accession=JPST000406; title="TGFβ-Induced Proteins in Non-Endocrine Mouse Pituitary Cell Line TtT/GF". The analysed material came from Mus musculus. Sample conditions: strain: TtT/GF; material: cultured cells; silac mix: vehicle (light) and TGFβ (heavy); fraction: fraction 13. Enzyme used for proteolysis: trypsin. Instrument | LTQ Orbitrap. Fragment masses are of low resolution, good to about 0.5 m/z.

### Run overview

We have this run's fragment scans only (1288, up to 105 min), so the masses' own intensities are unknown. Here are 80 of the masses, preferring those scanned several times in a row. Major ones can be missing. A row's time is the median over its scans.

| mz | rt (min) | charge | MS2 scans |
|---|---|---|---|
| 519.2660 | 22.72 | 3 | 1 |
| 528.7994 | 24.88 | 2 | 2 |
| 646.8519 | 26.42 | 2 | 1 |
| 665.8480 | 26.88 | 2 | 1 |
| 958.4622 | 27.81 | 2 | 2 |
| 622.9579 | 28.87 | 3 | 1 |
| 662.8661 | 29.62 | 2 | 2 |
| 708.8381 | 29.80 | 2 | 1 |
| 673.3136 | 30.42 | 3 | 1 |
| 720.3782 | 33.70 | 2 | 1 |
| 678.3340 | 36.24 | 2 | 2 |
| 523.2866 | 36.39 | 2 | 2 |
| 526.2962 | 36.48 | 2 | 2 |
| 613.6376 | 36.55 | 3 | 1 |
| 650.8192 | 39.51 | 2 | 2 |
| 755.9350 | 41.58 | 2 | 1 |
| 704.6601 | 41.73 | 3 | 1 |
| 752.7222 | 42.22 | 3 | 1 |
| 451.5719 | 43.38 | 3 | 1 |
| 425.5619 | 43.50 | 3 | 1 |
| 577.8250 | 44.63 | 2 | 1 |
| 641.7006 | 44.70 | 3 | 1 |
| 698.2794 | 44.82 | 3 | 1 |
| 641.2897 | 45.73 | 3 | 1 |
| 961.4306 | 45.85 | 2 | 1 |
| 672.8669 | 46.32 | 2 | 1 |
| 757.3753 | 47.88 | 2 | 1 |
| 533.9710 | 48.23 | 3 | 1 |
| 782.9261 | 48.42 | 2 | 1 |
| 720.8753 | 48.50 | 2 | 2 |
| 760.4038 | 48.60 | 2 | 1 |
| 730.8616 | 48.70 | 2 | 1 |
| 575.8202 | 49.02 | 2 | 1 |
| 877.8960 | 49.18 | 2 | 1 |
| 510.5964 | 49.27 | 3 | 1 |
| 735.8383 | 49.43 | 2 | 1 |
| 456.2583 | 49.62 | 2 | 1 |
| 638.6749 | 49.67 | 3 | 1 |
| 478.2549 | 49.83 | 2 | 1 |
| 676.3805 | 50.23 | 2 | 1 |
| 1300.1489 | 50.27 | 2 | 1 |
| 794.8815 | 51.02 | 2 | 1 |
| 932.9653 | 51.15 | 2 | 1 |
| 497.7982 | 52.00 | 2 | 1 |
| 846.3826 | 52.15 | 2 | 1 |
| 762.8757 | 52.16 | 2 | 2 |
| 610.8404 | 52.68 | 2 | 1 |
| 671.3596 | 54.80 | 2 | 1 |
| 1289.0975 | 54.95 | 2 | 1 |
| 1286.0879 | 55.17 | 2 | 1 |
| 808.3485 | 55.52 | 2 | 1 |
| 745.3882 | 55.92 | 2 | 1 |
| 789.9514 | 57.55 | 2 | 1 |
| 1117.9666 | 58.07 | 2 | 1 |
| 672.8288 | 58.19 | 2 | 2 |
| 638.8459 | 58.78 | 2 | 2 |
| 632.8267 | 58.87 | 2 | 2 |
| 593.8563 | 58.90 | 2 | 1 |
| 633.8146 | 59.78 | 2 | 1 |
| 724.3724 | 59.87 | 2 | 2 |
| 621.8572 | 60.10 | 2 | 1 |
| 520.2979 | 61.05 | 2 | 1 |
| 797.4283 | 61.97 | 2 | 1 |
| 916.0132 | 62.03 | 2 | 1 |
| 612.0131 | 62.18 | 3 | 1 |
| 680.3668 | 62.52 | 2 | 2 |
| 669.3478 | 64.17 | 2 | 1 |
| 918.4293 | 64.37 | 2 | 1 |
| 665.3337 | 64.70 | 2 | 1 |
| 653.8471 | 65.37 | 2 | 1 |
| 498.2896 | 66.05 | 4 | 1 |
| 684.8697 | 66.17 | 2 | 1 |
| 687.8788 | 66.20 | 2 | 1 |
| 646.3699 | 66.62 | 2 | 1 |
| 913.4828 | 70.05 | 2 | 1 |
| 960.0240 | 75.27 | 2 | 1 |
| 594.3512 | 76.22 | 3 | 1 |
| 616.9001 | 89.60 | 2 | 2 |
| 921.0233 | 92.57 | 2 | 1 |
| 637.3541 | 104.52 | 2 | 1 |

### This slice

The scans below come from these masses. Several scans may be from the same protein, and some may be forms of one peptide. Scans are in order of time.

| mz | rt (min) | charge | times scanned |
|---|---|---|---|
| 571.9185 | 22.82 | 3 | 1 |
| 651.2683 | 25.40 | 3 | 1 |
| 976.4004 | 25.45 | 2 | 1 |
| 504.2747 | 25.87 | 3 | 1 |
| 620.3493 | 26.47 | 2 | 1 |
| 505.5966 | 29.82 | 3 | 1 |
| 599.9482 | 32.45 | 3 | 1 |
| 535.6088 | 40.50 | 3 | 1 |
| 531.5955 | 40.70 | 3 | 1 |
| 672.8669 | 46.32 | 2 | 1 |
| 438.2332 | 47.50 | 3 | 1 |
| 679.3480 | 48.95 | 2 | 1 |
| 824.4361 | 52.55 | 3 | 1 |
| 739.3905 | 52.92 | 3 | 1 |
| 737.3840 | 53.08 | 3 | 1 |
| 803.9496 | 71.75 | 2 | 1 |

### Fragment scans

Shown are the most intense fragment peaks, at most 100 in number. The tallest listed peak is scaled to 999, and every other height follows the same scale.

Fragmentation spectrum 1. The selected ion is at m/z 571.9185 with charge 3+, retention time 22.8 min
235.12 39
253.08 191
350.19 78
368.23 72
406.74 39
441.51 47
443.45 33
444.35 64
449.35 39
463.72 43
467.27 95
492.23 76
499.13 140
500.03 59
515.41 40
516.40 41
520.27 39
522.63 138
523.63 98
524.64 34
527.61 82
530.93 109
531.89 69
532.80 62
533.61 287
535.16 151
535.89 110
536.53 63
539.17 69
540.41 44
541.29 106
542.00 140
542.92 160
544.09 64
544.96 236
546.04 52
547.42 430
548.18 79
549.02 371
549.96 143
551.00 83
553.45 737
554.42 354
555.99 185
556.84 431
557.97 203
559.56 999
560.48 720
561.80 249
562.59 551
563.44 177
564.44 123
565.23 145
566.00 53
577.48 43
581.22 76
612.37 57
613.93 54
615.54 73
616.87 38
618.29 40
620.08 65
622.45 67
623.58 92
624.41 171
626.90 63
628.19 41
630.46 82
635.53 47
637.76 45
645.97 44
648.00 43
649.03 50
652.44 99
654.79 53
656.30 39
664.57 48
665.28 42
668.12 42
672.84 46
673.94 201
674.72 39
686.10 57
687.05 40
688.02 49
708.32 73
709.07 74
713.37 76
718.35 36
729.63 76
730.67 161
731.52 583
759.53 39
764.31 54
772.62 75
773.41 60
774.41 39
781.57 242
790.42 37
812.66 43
Call: DHDVYTGNC(+57.02)AHYQK(+6.02)
Assignment confidence: 99%
Peak identities: 444.35 y3, 581.22 y4, 652.44 y5, 542.92 y9 2+, 624.41 y10 2+, 673.94 y11 2+, 731.52 y12 2+, 253.08 b2, 368.23 b3, 467.27 b4, 781.57 b13 2+

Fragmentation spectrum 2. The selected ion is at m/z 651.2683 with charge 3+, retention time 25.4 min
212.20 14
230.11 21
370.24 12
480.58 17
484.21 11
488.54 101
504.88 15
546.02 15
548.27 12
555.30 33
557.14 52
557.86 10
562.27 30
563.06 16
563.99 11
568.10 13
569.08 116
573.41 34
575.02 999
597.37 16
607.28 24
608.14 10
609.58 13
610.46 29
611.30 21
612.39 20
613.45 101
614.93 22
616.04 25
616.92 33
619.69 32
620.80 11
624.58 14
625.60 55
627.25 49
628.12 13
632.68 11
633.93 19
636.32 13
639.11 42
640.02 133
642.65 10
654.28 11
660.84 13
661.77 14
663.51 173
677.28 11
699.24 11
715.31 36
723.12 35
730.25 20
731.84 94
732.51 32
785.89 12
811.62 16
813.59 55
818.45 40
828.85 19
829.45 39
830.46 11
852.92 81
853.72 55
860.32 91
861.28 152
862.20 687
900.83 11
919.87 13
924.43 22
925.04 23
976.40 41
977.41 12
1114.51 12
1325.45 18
Call: NDPYHPDHFNC(+57.02)ANC(+57.02)GK(+6.02)
Assignment confidence: 99%
Peak identities: 555.30 y5, 715.31 y6, 829.45 y7, 557.14 y9 2+, 614.93 y10 2+, 663.51 y11 2+, 731.84 y12 2+, 813.59 y13 2+, 862.20 y14 2+, 575.02 y14 3+, 613.45 y15 3+, 230.11 b2, 627.25 b5, 562.27 b9 2+, 852.92 y14-H2O 2+, 569.08 y14-H2O 3+, 628.12 b5 isotope, 830.46 y7 isotope

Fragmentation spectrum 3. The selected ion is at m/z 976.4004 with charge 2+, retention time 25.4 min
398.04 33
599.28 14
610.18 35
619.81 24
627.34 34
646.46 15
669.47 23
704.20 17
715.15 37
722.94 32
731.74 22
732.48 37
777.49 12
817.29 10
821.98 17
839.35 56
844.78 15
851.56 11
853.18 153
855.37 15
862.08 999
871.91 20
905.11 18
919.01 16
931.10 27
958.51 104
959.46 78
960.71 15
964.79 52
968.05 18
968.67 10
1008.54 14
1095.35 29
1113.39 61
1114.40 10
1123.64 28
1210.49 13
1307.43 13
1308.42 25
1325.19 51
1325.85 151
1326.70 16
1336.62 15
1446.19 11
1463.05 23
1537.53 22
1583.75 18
Same neutral mass as scan 2, at another charge and at about the same time. The peaks in common include scan 2's b5, y6, y12 2+ and y14 2+.
Call: NDPYHPDHFNC(+57.02)ANC(+57.02)GK(+6.02)
Assignment confidence: 99%
Peak identities: 715.15 y6, 1113.39 y9, 1325.85 y11, 731.74 y12 2+, 862.08 y14 2+, 627.34 b5, 839.35 b7, 1123.64 b9, 871.91 b14 2+, 1308.42 y11-NH3, 722.94 y12-H2O 2+, 853.18 y14-H2O 2+, 610.18 b5-NH3, 958.51 b8-H2O, 1114.40 y9 isotope, 1326.70 y11 isotope

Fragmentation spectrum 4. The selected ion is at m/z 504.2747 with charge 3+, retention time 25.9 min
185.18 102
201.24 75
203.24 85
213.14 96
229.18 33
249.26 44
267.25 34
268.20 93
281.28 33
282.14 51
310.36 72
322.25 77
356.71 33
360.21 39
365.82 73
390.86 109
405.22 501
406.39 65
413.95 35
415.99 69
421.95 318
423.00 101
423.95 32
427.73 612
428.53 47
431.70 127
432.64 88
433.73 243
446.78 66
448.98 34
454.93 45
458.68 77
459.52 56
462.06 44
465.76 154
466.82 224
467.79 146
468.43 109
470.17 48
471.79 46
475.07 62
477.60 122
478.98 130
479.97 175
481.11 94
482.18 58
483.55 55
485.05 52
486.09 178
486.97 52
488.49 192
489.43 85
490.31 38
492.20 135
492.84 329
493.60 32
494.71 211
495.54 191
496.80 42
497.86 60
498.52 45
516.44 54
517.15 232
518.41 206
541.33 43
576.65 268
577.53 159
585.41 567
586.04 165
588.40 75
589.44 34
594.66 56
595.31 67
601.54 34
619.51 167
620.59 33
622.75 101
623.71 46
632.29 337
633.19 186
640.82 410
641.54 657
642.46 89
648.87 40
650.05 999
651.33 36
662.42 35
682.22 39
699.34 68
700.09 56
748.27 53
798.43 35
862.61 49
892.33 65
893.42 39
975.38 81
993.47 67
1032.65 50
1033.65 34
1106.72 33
Call: LVEHGLNETIHSR(+6.02)
Assignment confidence: 99%
Peak identities: 268.20 y2, 405.22 y3, 203.24 y3 2+, 518.41 y4, 619.51 y5, 862.61 y7, 431.70 y7 2+, 1032.65 y9, 517.15 y9 2+, 585.41 y10 2+, 390.86 y10 3+, 650.05 y11 2+, 433.73 y11 3+, 466.82 y12 3+, 213.14 b2, 993.47 b9, 1106.72 b10, 622.75 b11 2+, 185.18 a2, 488.49 y8 2+ or b9-H2O 2+, 406.39 y3 isotope, 620.59 y5 isotope, 1033.65 y9 isotope

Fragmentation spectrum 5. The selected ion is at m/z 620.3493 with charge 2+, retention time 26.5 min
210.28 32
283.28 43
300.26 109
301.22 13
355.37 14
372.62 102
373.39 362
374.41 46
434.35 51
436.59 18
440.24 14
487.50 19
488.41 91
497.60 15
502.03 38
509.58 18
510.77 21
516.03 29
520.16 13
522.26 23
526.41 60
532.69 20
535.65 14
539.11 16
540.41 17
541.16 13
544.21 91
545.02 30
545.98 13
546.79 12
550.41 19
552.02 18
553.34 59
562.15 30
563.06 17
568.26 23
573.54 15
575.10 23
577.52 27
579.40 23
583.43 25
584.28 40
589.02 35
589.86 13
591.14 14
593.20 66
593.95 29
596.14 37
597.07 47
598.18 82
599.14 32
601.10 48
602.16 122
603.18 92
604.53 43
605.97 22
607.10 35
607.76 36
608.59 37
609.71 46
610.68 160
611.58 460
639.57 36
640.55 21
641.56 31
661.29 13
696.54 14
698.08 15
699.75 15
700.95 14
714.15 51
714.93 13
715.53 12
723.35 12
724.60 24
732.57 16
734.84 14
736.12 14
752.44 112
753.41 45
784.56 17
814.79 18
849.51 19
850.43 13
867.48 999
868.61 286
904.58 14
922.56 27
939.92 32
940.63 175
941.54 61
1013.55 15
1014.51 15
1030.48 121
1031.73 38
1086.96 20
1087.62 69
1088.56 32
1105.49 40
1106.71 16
Call: HR(+6.02)PELIDYGK(+6.02)
Assignment confidence: 99%
Peak identities: 210.28 y2, 373.39 y3, 488.41 y4, 940.63 y8, 300.26 b2, 526.41 b4, 639.57 b5, 752.44 b6, 867.48 b7, 1030.48 b8, 1087.62 b9, 544.21 b9 2+, 583.43 y5-H2O, 584.28 y5-NH3, 922.56 y8-H2O, 283.28 b2-NH3, 611.58 prec-H2O 2+, 374.41 y3 isotope, 753.41 b6 isotope, 868.61 b7 isotope, 941.54 y8 isotope, 1088.56 b9 isotope

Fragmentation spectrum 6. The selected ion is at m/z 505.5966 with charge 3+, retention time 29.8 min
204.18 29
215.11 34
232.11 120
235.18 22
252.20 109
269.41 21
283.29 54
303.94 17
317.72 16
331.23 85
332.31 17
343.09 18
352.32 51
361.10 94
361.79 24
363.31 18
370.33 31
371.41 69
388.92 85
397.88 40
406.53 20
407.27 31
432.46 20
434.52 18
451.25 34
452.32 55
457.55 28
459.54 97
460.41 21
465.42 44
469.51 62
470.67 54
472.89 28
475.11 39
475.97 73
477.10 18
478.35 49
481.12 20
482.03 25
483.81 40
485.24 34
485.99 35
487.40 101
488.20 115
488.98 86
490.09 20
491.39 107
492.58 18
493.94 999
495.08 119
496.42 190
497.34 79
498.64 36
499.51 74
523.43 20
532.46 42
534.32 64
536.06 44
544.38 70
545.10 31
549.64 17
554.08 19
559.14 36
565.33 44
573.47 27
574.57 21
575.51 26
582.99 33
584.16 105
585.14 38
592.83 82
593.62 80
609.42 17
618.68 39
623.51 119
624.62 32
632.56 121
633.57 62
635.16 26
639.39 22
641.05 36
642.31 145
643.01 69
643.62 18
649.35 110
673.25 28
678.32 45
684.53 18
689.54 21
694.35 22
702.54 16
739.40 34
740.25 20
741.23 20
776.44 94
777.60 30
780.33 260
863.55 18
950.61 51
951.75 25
Call: C(+57.02)AVPHSSPNLAEVK(+6.02)
Assignment confidence: 99%
Peak identities: 252.20 y2, 452.32 y4, 776.44 y7, 388.92 y7 2+, 863.55 y8, 592.83 y11 2+, 642.31 y12 2+, 232.11 b2, 331.23 b3, 739.40 b7, 632.56 b12 2+, 361.10 b7-H2O 2+, 623.51 b12-H2O 2+, 740.25 b7 isotope, 777.60 y7 isotope

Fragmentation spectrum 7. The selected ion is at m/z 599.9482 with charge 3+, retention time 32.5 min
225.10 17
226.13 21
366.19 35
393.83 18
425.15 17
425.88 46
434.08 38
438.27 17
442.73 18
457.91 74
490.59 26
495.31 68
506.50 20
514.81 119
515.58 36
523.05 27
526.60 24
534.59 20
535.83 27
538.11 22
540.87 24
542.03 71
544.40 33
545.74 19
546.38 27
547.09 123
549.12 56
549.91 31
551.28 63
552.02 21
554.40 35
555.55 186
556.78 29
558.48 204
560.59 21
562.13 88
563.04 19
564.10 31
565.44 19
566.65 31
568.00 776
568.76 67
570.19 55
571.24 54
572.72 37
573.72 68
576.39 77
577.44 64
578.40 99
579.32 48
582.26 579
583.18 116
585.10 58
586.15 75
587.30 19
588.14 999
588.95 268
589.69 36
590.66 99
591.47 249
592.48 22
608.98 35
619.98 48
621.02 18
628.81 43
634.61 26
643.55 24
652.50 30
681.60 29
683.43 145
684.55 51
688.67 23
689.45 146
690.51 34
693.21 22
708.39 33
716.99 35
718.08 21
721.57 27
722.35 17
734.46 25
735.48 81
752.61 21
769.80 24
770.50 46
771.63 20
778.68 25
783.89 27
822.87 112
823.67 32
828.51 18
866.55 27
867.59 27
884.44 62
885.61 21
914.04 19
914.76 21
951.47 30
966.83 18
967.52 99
Call: SHLGM(+15.99)FPQNSTSEANR(+6.02)
Assignment confidence: 99%
Peak identities: 366.19 y3, 495.31 y4, 582.26 y5, 683.43 y6, 770.50 y7, 884.44 y8, 555.55 y10 2+, 689.45 b6, 514.81 b9 2+, 558.48 b10 2+, 583.18 y5 isotope, 684.55 y6 isotope, 690.51 b6 isotope, 771.63 y7 isotope, 885.61 y8 isotope

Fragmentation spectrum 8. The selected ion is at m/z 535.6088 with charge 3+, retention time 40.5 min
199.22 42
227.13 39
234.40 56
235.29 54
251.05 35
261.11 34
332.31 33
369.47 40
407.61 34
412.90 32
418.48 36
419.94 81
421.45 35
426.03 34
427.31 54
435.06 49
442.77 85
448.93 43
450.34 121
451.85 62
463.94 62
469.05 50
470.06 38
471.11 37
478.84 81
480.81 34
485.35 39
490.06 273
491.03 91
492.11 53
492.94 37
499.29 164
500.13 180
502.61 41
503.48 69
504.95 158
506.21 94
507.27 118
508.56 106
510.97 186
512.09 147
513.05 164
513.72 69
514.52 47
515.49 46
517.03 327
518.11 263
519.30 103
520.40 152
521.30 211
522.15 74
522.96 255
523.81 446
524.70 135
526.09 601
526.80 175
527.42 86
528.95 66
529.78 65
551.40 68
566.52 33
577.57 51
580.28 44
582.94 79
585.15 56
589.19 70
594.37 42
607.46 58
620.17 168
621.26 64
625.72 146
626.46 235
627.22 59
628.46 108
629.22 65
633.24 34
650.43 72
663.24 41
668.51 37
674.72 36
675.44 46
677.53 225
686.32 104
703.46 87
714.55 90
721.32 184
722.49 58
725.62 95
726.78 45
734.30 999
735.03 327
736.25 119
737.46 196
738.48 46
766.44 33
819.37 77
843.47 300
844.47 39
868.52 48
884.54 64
Call: HPDASVNFSEFSK(+6.02)K(+6.02)
Assignment confidence: 99%
Peak identities: 521.30 y4, 650.43 y5, 737.46 y6, 884.54 y7, 442.77 y7 2+, 500.13 y8 2+, 628.46 y11 2+, 686.32 y12 2+, 734.30 y13 2+, 721.32 b7, 868.52 b8, 490.06 y13 3+ or b5-H2O, 522.15 y4 isotope, 722.49 b7 isotope, 738.48 y6 isotope

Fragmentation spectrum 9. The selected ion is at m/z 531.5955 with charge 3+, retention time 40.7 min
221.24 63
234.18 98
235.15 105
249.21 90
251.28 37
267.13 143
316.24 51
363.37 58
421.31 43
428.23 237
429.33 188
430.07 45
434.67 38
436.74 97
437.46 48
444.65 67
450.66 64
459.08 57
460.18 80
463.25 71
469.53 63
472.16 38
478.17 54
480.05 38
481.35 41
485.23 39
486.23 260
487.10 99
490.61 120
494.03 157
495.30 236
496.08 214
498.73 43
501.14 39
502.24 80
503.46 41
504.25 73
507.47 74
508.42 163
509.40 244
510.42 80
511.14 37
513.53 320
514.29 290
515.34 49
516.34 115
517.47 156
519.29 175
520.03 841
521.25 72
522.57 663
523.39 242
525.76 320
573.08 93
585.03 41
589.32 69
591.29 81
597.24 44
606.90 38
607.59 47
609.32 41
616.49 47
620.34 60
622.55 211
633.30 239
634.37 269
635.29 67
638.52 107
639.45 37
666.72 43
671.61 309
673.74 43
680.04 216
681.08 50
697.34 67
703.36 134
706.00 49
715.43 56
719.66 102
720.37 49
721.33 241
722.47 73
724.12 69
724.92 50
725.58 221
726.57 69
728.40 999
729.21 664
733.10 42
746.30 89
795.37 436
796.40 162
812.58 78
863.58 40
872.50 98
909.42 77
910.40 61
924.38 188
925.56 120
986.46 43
Against scan 8, this peptide measures about 12.04 Da lighter. Shared peaks include scan 8's b7. Moved by the same mass, divided by the ion's charge: that scan's y4 to 509.40, y5 to 638.52, y6 to 725.58, y7 to 872.50, y7 2+ to 436.74.
Call: HPDASVNFSEFSKK
Assignment confidence: 99%
Peak identities: 509.40 y4, 638.52 y5, 725.58 y6, 872.50 y7, 436.74 y7 2+, 986.46 y8, 494.03 y8 2+, 622.55 y11 2+, 680.04 y12 2+, 728.40 y13 2+, 486.23 y13 3+, 235.15 b2, 421.31 b4, 508.42 b5, 721.33 b7, 525.76 prec-H2O 3+, 510.42 y4 isotope, 639.45 y5 isotope, 722.47 b7 isotope, 726.57 y6 isotope

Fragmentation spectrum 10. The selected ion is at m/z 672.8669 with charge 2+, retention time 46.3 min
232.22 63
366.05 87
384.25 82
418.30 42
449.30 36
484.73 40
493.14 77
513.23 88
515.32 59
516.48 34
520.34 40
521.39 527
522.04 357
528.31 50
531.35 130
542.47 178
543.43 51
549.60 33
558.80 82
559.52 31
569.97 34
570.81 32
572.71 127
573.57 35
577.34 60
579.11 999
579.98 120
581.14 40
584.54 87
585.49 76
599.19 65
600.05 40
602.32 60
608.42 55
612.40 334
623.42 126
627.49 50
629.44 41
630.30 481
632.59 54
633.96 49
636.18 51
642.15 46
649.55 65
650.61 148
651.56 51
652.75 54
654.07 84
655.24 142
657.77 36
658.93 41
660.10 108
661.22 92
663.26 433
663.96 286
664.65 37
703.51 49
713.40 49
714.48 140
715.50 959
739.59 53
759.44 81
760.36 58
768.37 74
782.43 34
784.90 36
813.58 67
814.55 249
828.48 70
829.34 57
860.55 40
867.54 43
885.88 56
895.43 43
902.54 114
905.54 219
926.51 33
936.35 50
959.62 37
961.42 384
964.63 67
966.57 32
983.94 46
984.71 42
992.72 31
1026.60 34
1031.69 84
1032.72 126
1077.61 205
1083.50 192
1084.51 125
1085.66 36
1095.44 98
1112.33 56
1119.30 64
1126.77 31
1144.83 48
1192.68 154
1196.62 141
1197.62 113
Call: GPSAAFVPPAAEPK(+6.02)
Assignment confidence: 99%
Peak identities: 521.39 y5, 715.50 y7, 814.55 y8, 961.42 y9, 1032.72 y10, 384.25 b5, 531.35 b6, 630.30 b7, 966.57 b11, 1192.68 b13, 232.22 y2-H2O, 513.23 b6-H2O, 612.40 b7-H2O, 1077.61 b12-H2O, 867.54 a10, 663.96 prec-H2O 2+

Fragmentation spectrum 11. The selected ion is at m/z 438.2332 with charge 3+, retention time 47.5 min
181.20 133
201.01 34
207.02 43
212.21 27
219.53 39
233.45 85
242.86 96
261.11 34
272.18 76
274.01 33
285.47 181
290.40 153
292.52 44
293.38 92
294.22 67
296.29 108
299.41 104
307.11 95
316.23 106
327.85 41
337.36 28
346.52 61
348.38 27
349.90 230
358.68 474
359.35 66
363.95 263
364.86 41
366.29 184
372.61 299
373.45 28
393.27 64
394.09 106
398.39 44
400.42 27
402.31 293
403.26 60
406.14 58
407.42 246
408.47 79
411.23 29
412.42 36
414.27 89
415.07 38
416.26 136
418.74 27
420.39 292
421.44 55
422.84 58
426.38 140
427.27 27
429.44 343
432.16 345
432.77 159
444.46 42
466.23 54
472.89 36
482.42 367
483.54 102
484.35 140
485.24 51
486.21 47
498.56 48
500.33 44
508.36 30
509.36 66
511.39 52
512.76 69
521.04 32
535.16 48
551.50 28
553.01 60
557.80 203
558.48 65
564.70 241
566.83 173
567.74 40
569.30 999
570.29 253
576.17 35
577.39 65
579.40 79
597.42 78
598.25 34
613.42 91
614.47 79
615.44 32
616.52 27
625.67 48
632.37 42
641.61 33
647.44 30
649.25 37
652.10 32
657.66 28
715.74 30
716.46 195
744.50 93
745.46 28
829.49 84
Call: HK(+6.02)PDLFSWDR(+6.02)
Assignment confidence: 99%
Peak identities: 181.20 y1, 296.29 y2, 482.42 y3, 569.30 y4, 285.47 y4 2+, 716.46 y5, 358.68 y5 2+, 829.49 y6, 272.18 b2, 484.35 b4, 242.86 b4 2+, 597.42 b5, 299.41 b5 2+, 744.50 b6, 416.26 b7 2+, 566.83 b9 2+, 349.90 y5-H2O 2+, 290.40 b5-H2O 2+, 363.95 b6-H2O 2+, 407.42 b7-H2O 2+, 432.16 prec-H2O 3+, 483.54 y3 isotope, 485.24 b4 isotope, 570.29 y4 isotope, 598.25 b5 isotope, 745.46 b6 isotope

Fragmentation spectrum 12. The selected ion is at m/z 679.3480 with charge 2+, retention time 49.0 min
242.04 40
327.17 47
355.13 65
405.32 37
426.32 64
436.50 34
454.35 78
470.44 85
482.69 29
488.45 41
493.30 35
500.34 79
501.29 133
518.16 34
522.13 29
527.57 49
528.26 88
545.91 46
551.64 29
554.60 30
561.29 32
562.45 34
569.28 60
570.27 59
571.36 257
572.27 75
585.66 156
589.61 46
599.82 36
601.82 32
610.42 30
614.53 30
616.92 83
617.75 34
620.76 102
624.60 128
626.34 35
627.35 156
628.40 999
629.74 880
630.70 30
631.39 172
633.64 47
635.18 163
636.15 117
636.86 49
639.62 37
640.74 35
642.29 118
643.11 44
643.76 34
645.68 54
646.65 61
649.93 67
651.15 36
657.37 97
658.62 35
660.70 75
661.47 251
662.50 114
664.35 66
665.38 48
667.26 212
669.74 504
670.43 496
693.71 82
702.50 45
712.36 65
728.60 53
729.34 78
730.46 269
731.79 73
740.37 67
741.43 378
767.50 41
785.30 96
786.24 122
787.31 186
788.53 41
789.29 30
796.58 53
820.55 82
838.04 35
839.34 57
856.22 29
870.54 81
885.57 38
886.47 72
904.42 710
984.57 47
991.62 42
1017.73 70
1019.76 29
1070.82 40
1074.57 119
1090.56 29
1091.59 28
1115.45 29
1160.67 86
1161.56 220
Call: VPSGLYLGTC(+57.02)ER(+6.02)
Assignment confidence: 99%
Peak identities: 470.44 y3, 571.36 y4, 628.40 y5, 741.43 y6, 904.42 y7, 1074.57 y9, 1161.56 y10, 629.74 y11 2+, 454.35 b5, 730.46 b7, 886.47 y7-H2O, 712.36 b7-H2O, 870.54 b9-H2O, 426.32 a5, 702.50 a7, 670.43 prec-H2O 2+, 572.27 y4 isotope

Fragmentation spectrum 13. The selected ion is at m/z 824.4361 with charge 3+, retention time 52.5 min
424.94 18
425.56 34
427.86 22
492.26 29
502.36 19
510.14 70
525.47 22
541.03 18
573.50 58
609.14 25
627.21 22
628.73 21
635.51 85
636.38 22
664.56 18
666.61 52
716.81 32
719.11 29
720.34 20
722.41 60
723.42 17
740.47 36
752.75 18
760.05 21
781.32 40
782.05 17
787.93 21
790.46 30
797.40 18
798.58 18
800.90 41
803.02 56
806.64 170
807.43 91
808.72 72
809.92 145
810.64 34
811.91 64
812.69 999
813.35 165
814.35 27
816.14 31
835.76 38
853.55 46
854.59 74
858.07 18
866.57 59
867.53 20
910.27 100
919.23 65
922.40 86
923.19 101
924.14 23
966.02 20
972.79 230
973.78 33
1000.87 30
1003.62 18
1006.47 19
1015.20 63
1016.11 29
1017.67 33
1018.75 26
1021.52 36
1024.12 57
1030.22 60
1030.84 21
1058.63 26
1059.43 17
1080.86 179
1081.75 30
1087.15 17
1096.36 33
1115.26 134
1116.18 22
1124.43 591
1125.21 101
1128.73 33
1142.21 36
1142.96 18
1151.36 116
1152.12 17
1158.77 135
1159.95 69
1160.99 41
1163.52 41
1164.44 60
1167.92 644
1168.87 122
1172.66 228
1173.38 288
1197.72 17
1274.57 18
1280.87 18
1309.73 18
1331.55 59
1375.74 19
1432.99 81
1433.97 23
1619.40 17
Call: HSSTDVLLSVTGEQYGR(+6.02)PISGQK(+6.02)
Assignment confidence: 99%
Peak identities: 635.51 y6, 854.59 y8, 1017.67 y9, 666.61 y12 2+, 1432.99 y13, 866.57 y16 2+, 923.19 y17 2+, 972.79 y18 2+, 1030.22 y19 2+, 1080.86 y20 2+, 1124.43 y21 2+, 1167.92 y22 2+, 740.47 b7, 853.55 b8, 1197.72 b12, 919.23 b17 2+, 1024.12 b19 2+, 1096.36 b21 2+, 1128.73 y10-NH3, 1115.26 y21-H2O 2+, 1158.77 y22-H2O 2+, 722.41 b7-H2O, 910.27 b17-H2O 2+, 1151.36 b22-H2O 2+, 636.38 y6 isotope, 723.42 b7-H2O isotope, 1018.75 y9 isotope, 1433.97 y13 isotope

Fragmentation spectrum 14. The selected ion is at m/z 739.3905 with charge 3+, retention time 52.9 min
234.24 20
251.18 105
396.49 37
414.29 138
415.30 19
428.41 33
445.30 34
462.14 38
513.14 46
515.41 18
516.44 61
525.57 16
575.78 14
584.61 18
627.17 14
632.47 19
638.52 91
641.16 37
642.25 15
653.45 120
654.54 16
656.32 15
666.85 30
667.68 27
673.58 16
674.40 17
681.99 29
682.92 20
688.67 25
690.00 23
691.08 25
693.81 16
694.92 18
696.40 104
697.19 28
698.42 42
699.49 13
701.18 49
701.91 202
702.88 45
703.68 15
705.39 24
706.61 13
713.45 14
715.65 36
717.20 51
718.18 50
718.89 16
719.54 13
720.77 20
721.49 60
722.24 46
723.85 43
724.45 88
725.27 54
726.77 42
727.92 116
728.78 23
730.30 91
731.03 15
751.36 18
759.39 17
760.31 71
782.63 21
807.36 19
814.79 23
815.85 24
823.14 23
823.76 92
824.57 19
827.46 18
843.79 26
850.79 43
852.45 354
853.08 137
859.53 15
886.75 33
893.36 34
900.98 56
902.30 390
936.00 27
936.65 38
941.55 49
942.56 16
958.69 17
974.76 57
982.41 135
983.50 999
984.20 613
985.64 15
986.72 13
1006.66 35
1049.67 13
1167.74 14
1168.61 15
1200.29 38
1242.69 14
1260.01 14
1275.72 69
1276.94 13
Call: IHYVGQNEPELLVAHAYTR(+6.02)
Assignment confidence: 99%
Peak identities: 445.30 y3, 653.45 y5, 724.45 y6, 936.65 y8, 1275.72 y11, 638.52 y11 2+, 852.45 y15 2+, 902.30 y16 2+, 983.50 y17 2+, 701.91 y18 3+, 251.18 b2, 414.29 b3, 698.42 b6, 941.55 b8, 782.63 b14 2+, 886.75 b16 2+, 823.76 y14 2+ or y7, 415.30 b3 isotope, 654.54 y5 isotope, 699.49 b6 isotope, 725.27 y6 isotope, 942.56 b8 isotope

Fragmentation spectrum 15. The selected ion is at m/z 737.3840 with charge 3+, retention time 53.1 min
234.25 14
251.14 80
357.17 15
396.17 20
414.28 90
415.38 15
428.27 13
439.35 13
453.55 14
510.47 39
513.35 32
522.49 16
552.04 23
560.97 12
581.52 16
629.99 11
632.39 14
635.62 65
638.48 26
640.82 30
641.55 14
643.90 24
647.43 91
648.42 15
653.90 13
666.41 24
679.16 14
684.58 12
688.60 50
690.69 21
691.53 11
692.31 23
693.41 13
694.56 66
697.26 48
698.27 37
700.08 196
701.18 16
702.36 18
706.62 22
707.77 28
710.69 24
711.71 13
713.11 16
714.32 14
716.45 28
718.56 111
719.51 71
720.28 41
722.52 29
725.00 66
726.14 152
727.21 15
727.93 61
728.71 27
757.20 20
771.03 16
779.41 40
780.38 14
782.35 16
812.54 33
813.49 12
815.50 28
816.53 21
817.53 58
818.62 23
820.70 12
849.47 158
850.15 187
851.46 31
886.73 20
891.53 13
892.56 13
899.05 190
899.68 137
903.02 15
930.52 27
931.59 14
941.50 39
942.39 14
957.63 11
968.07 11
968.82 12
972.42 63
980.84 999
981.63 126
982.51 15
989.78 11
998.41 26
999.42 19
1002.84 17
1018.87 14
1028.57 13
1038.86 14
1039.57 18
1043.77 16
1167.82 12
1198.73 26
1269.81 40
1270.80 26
Compared with scan 14, the neutral mass is about 6.02 Da lighter. Recurring here: that scan's b2, b3, b8 and b16 2+. Shifted by that mass, divided by the ion's charge: that scan's y5 to 647.43, y6 to 718.56, y8 to 930.52, y11 to 1269.81, y11 2+ to 635.62.
Call: IHYVGQNEPELLVAHAYTR
Assignment confidence: 99%
Peak identities: 510.47 y4, 647.43 y5, 718.56 y6, 817.53 y7, 930.52 y8, 1269.81 y11, 635.62 y11 2+, 757.20 y13 2+, 849.47 y15 2+, 899.05 y16 2+, 980.84 y17 2+, 251.14 b2, 414.28 b3, 513.35 b4, 812.54 b7, 941.50 b8, 640.82 b11 2+, 886.73 b16 2+, 700.08 y12 2+ or y18 3+, 415.38 b3 isotope, 648.42 y5 isotope, 813.49 b7 isotope, 818.62 y7 isotope, 931.59 y8 isotope, 942.39 b8 isotope, 1270.80 y11 isotope

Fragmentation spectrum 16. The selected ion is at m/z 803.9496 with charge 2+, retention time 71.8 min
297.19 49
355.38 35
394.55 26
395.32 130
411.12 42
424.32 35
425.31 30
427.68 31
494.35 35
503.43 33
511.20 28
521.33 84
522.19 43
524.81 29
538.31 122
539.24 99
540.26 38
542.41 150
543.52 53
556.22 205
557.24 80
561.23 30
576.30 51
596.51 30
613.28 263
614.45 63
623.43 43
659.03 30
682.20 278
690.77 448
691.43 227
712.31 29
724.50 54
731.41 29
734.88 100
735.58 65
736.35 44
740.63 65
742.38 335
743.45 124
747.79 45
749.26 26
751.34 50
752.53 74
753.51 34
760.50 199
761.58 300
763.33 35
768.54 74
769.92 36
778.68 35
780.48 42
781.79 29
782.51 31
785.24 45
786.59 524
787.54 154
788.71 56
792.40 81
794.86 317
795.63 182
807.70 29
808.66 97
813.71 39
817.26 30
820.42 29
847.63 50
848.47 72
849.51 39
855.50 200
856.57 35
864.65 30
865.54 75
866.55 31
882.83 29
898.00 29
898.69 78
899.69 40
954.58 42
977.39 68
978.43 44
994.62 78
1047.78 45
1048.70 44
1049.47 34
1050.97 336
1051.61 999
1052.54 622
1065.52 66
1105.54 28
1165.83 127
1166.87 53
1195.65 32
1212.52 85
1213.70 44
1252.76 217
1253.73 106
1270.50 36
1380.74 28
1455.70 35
Call: LLQSNPVLEAFGNAK(+6.02)
Assignment confidence: 99%
Peak identities: 395.32 y4, 542.41 y5, 613.28 y6, 742.38 y7, 855.50 y8, 954.58 y9, 1051.61 y10, 1165.83 y11, 1252.76 y12, 1380.74 y13, 690.77 y13 2+, 355.38 b3, 556.22 b5, 752.53 b7, 865.54 b8, 994.62 b9, 1065.52 b10, 1212.52 b11, 424.32 b4-H2O, 538.31 b5-H2O, 735.58 b7-NH3, 847.63 b8-H2O, 848.47 b8-NH3, 1195.65 b11-NH3, 794.86 prec-H2O 2+, 543.52 y5 isotope, 557.24 b5 isotope, 614.45 y6 isotope, 743.45 y7 isotope, 753.51 b7 isotope, 849.51 b8-NH3 isotope, 856.57 y8 isotope, 866.55 b8 isotope, 1052.54 y10 isotope, 1166.87 y11 isotope, 1213.70 b11 isotope, 1253.73 y12 isotope

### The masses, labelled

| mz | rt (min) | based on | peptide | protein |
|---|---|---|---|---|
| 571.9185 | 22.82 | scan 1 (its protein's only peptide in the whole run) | DHDVYTGNC(+57.02)AHYQK(+6.02) | Angptl2 (rests on one peptide) |
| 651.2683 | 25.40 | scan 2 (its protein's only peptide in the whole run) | NDPYHPDHFNC(+57.02)ANC(+57.02)GK(+6.02) | Lims1 (rests on one peptide) |
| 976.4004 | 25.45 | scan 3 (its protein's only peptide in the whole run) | NDPYHPDHFNC(+57.02)ANC(+57.02)GK(+6.02) | Lims1 (rests on one peptide) |
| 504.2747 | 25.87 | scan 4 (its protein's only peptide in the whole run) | LVEHGLNETIHSR(+6.02) | Nup54 (rests on one peptide) |
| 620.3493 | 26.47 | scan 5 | HR(+6.02)PELIDYGK(+6.02) | Actn1 |
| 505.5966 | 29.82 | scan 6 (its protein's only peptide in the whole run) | C(+57.02)AVPHSSPNLAEVK(+6.02) | Hdac6 (rests on one peptide) |
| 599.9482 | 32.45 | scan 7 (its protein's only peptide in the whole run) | SHLGM(+15.99)FPQNSTSEANR(+6.02) | Ptrh2 (rests on one peptide) |
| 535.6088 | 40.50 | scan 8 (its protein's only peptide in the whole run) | HPDASVNFSEFSK(+6.02)K(+6.02) | Hmgb1 (rests on one peptide) |
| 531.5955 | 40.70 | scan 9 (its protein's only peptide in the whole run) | HPDASVNFSEFSKK | Hmgb1 (rests on one peptide) |
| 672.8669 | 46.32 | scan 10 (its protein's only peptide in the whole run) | GPSAAFVPPAAEPK(+6.02) | Src (rests on one peptide) |
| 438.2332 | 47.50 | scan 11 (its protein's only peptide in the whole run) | HK(+6.02)PDLFSWDR(+6.02) | Utrn (rests on one peptide) |
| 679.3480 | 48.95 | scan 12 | VPSGLYLGTC(+57.02)ER(+6.02) | Hspg2 |
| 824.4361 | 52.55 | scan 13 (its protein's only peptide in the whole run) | HSSTDVLLSVTGEQYGR(+6.02)PISGQK(+6.02) | Sdf2 (rests on one peptide) |
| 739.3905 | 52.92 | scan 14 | IHYVGQNEPELLVAHAYTR(+6.02) | Hmox2 |
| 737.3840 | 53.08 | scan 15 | IHYVGQNEPELLVAHAYTR | Hmox2 |
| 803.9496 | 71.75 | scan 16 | LLQSNPVLEAFGNAK(+6.02) | Myo1c (or a close relative) |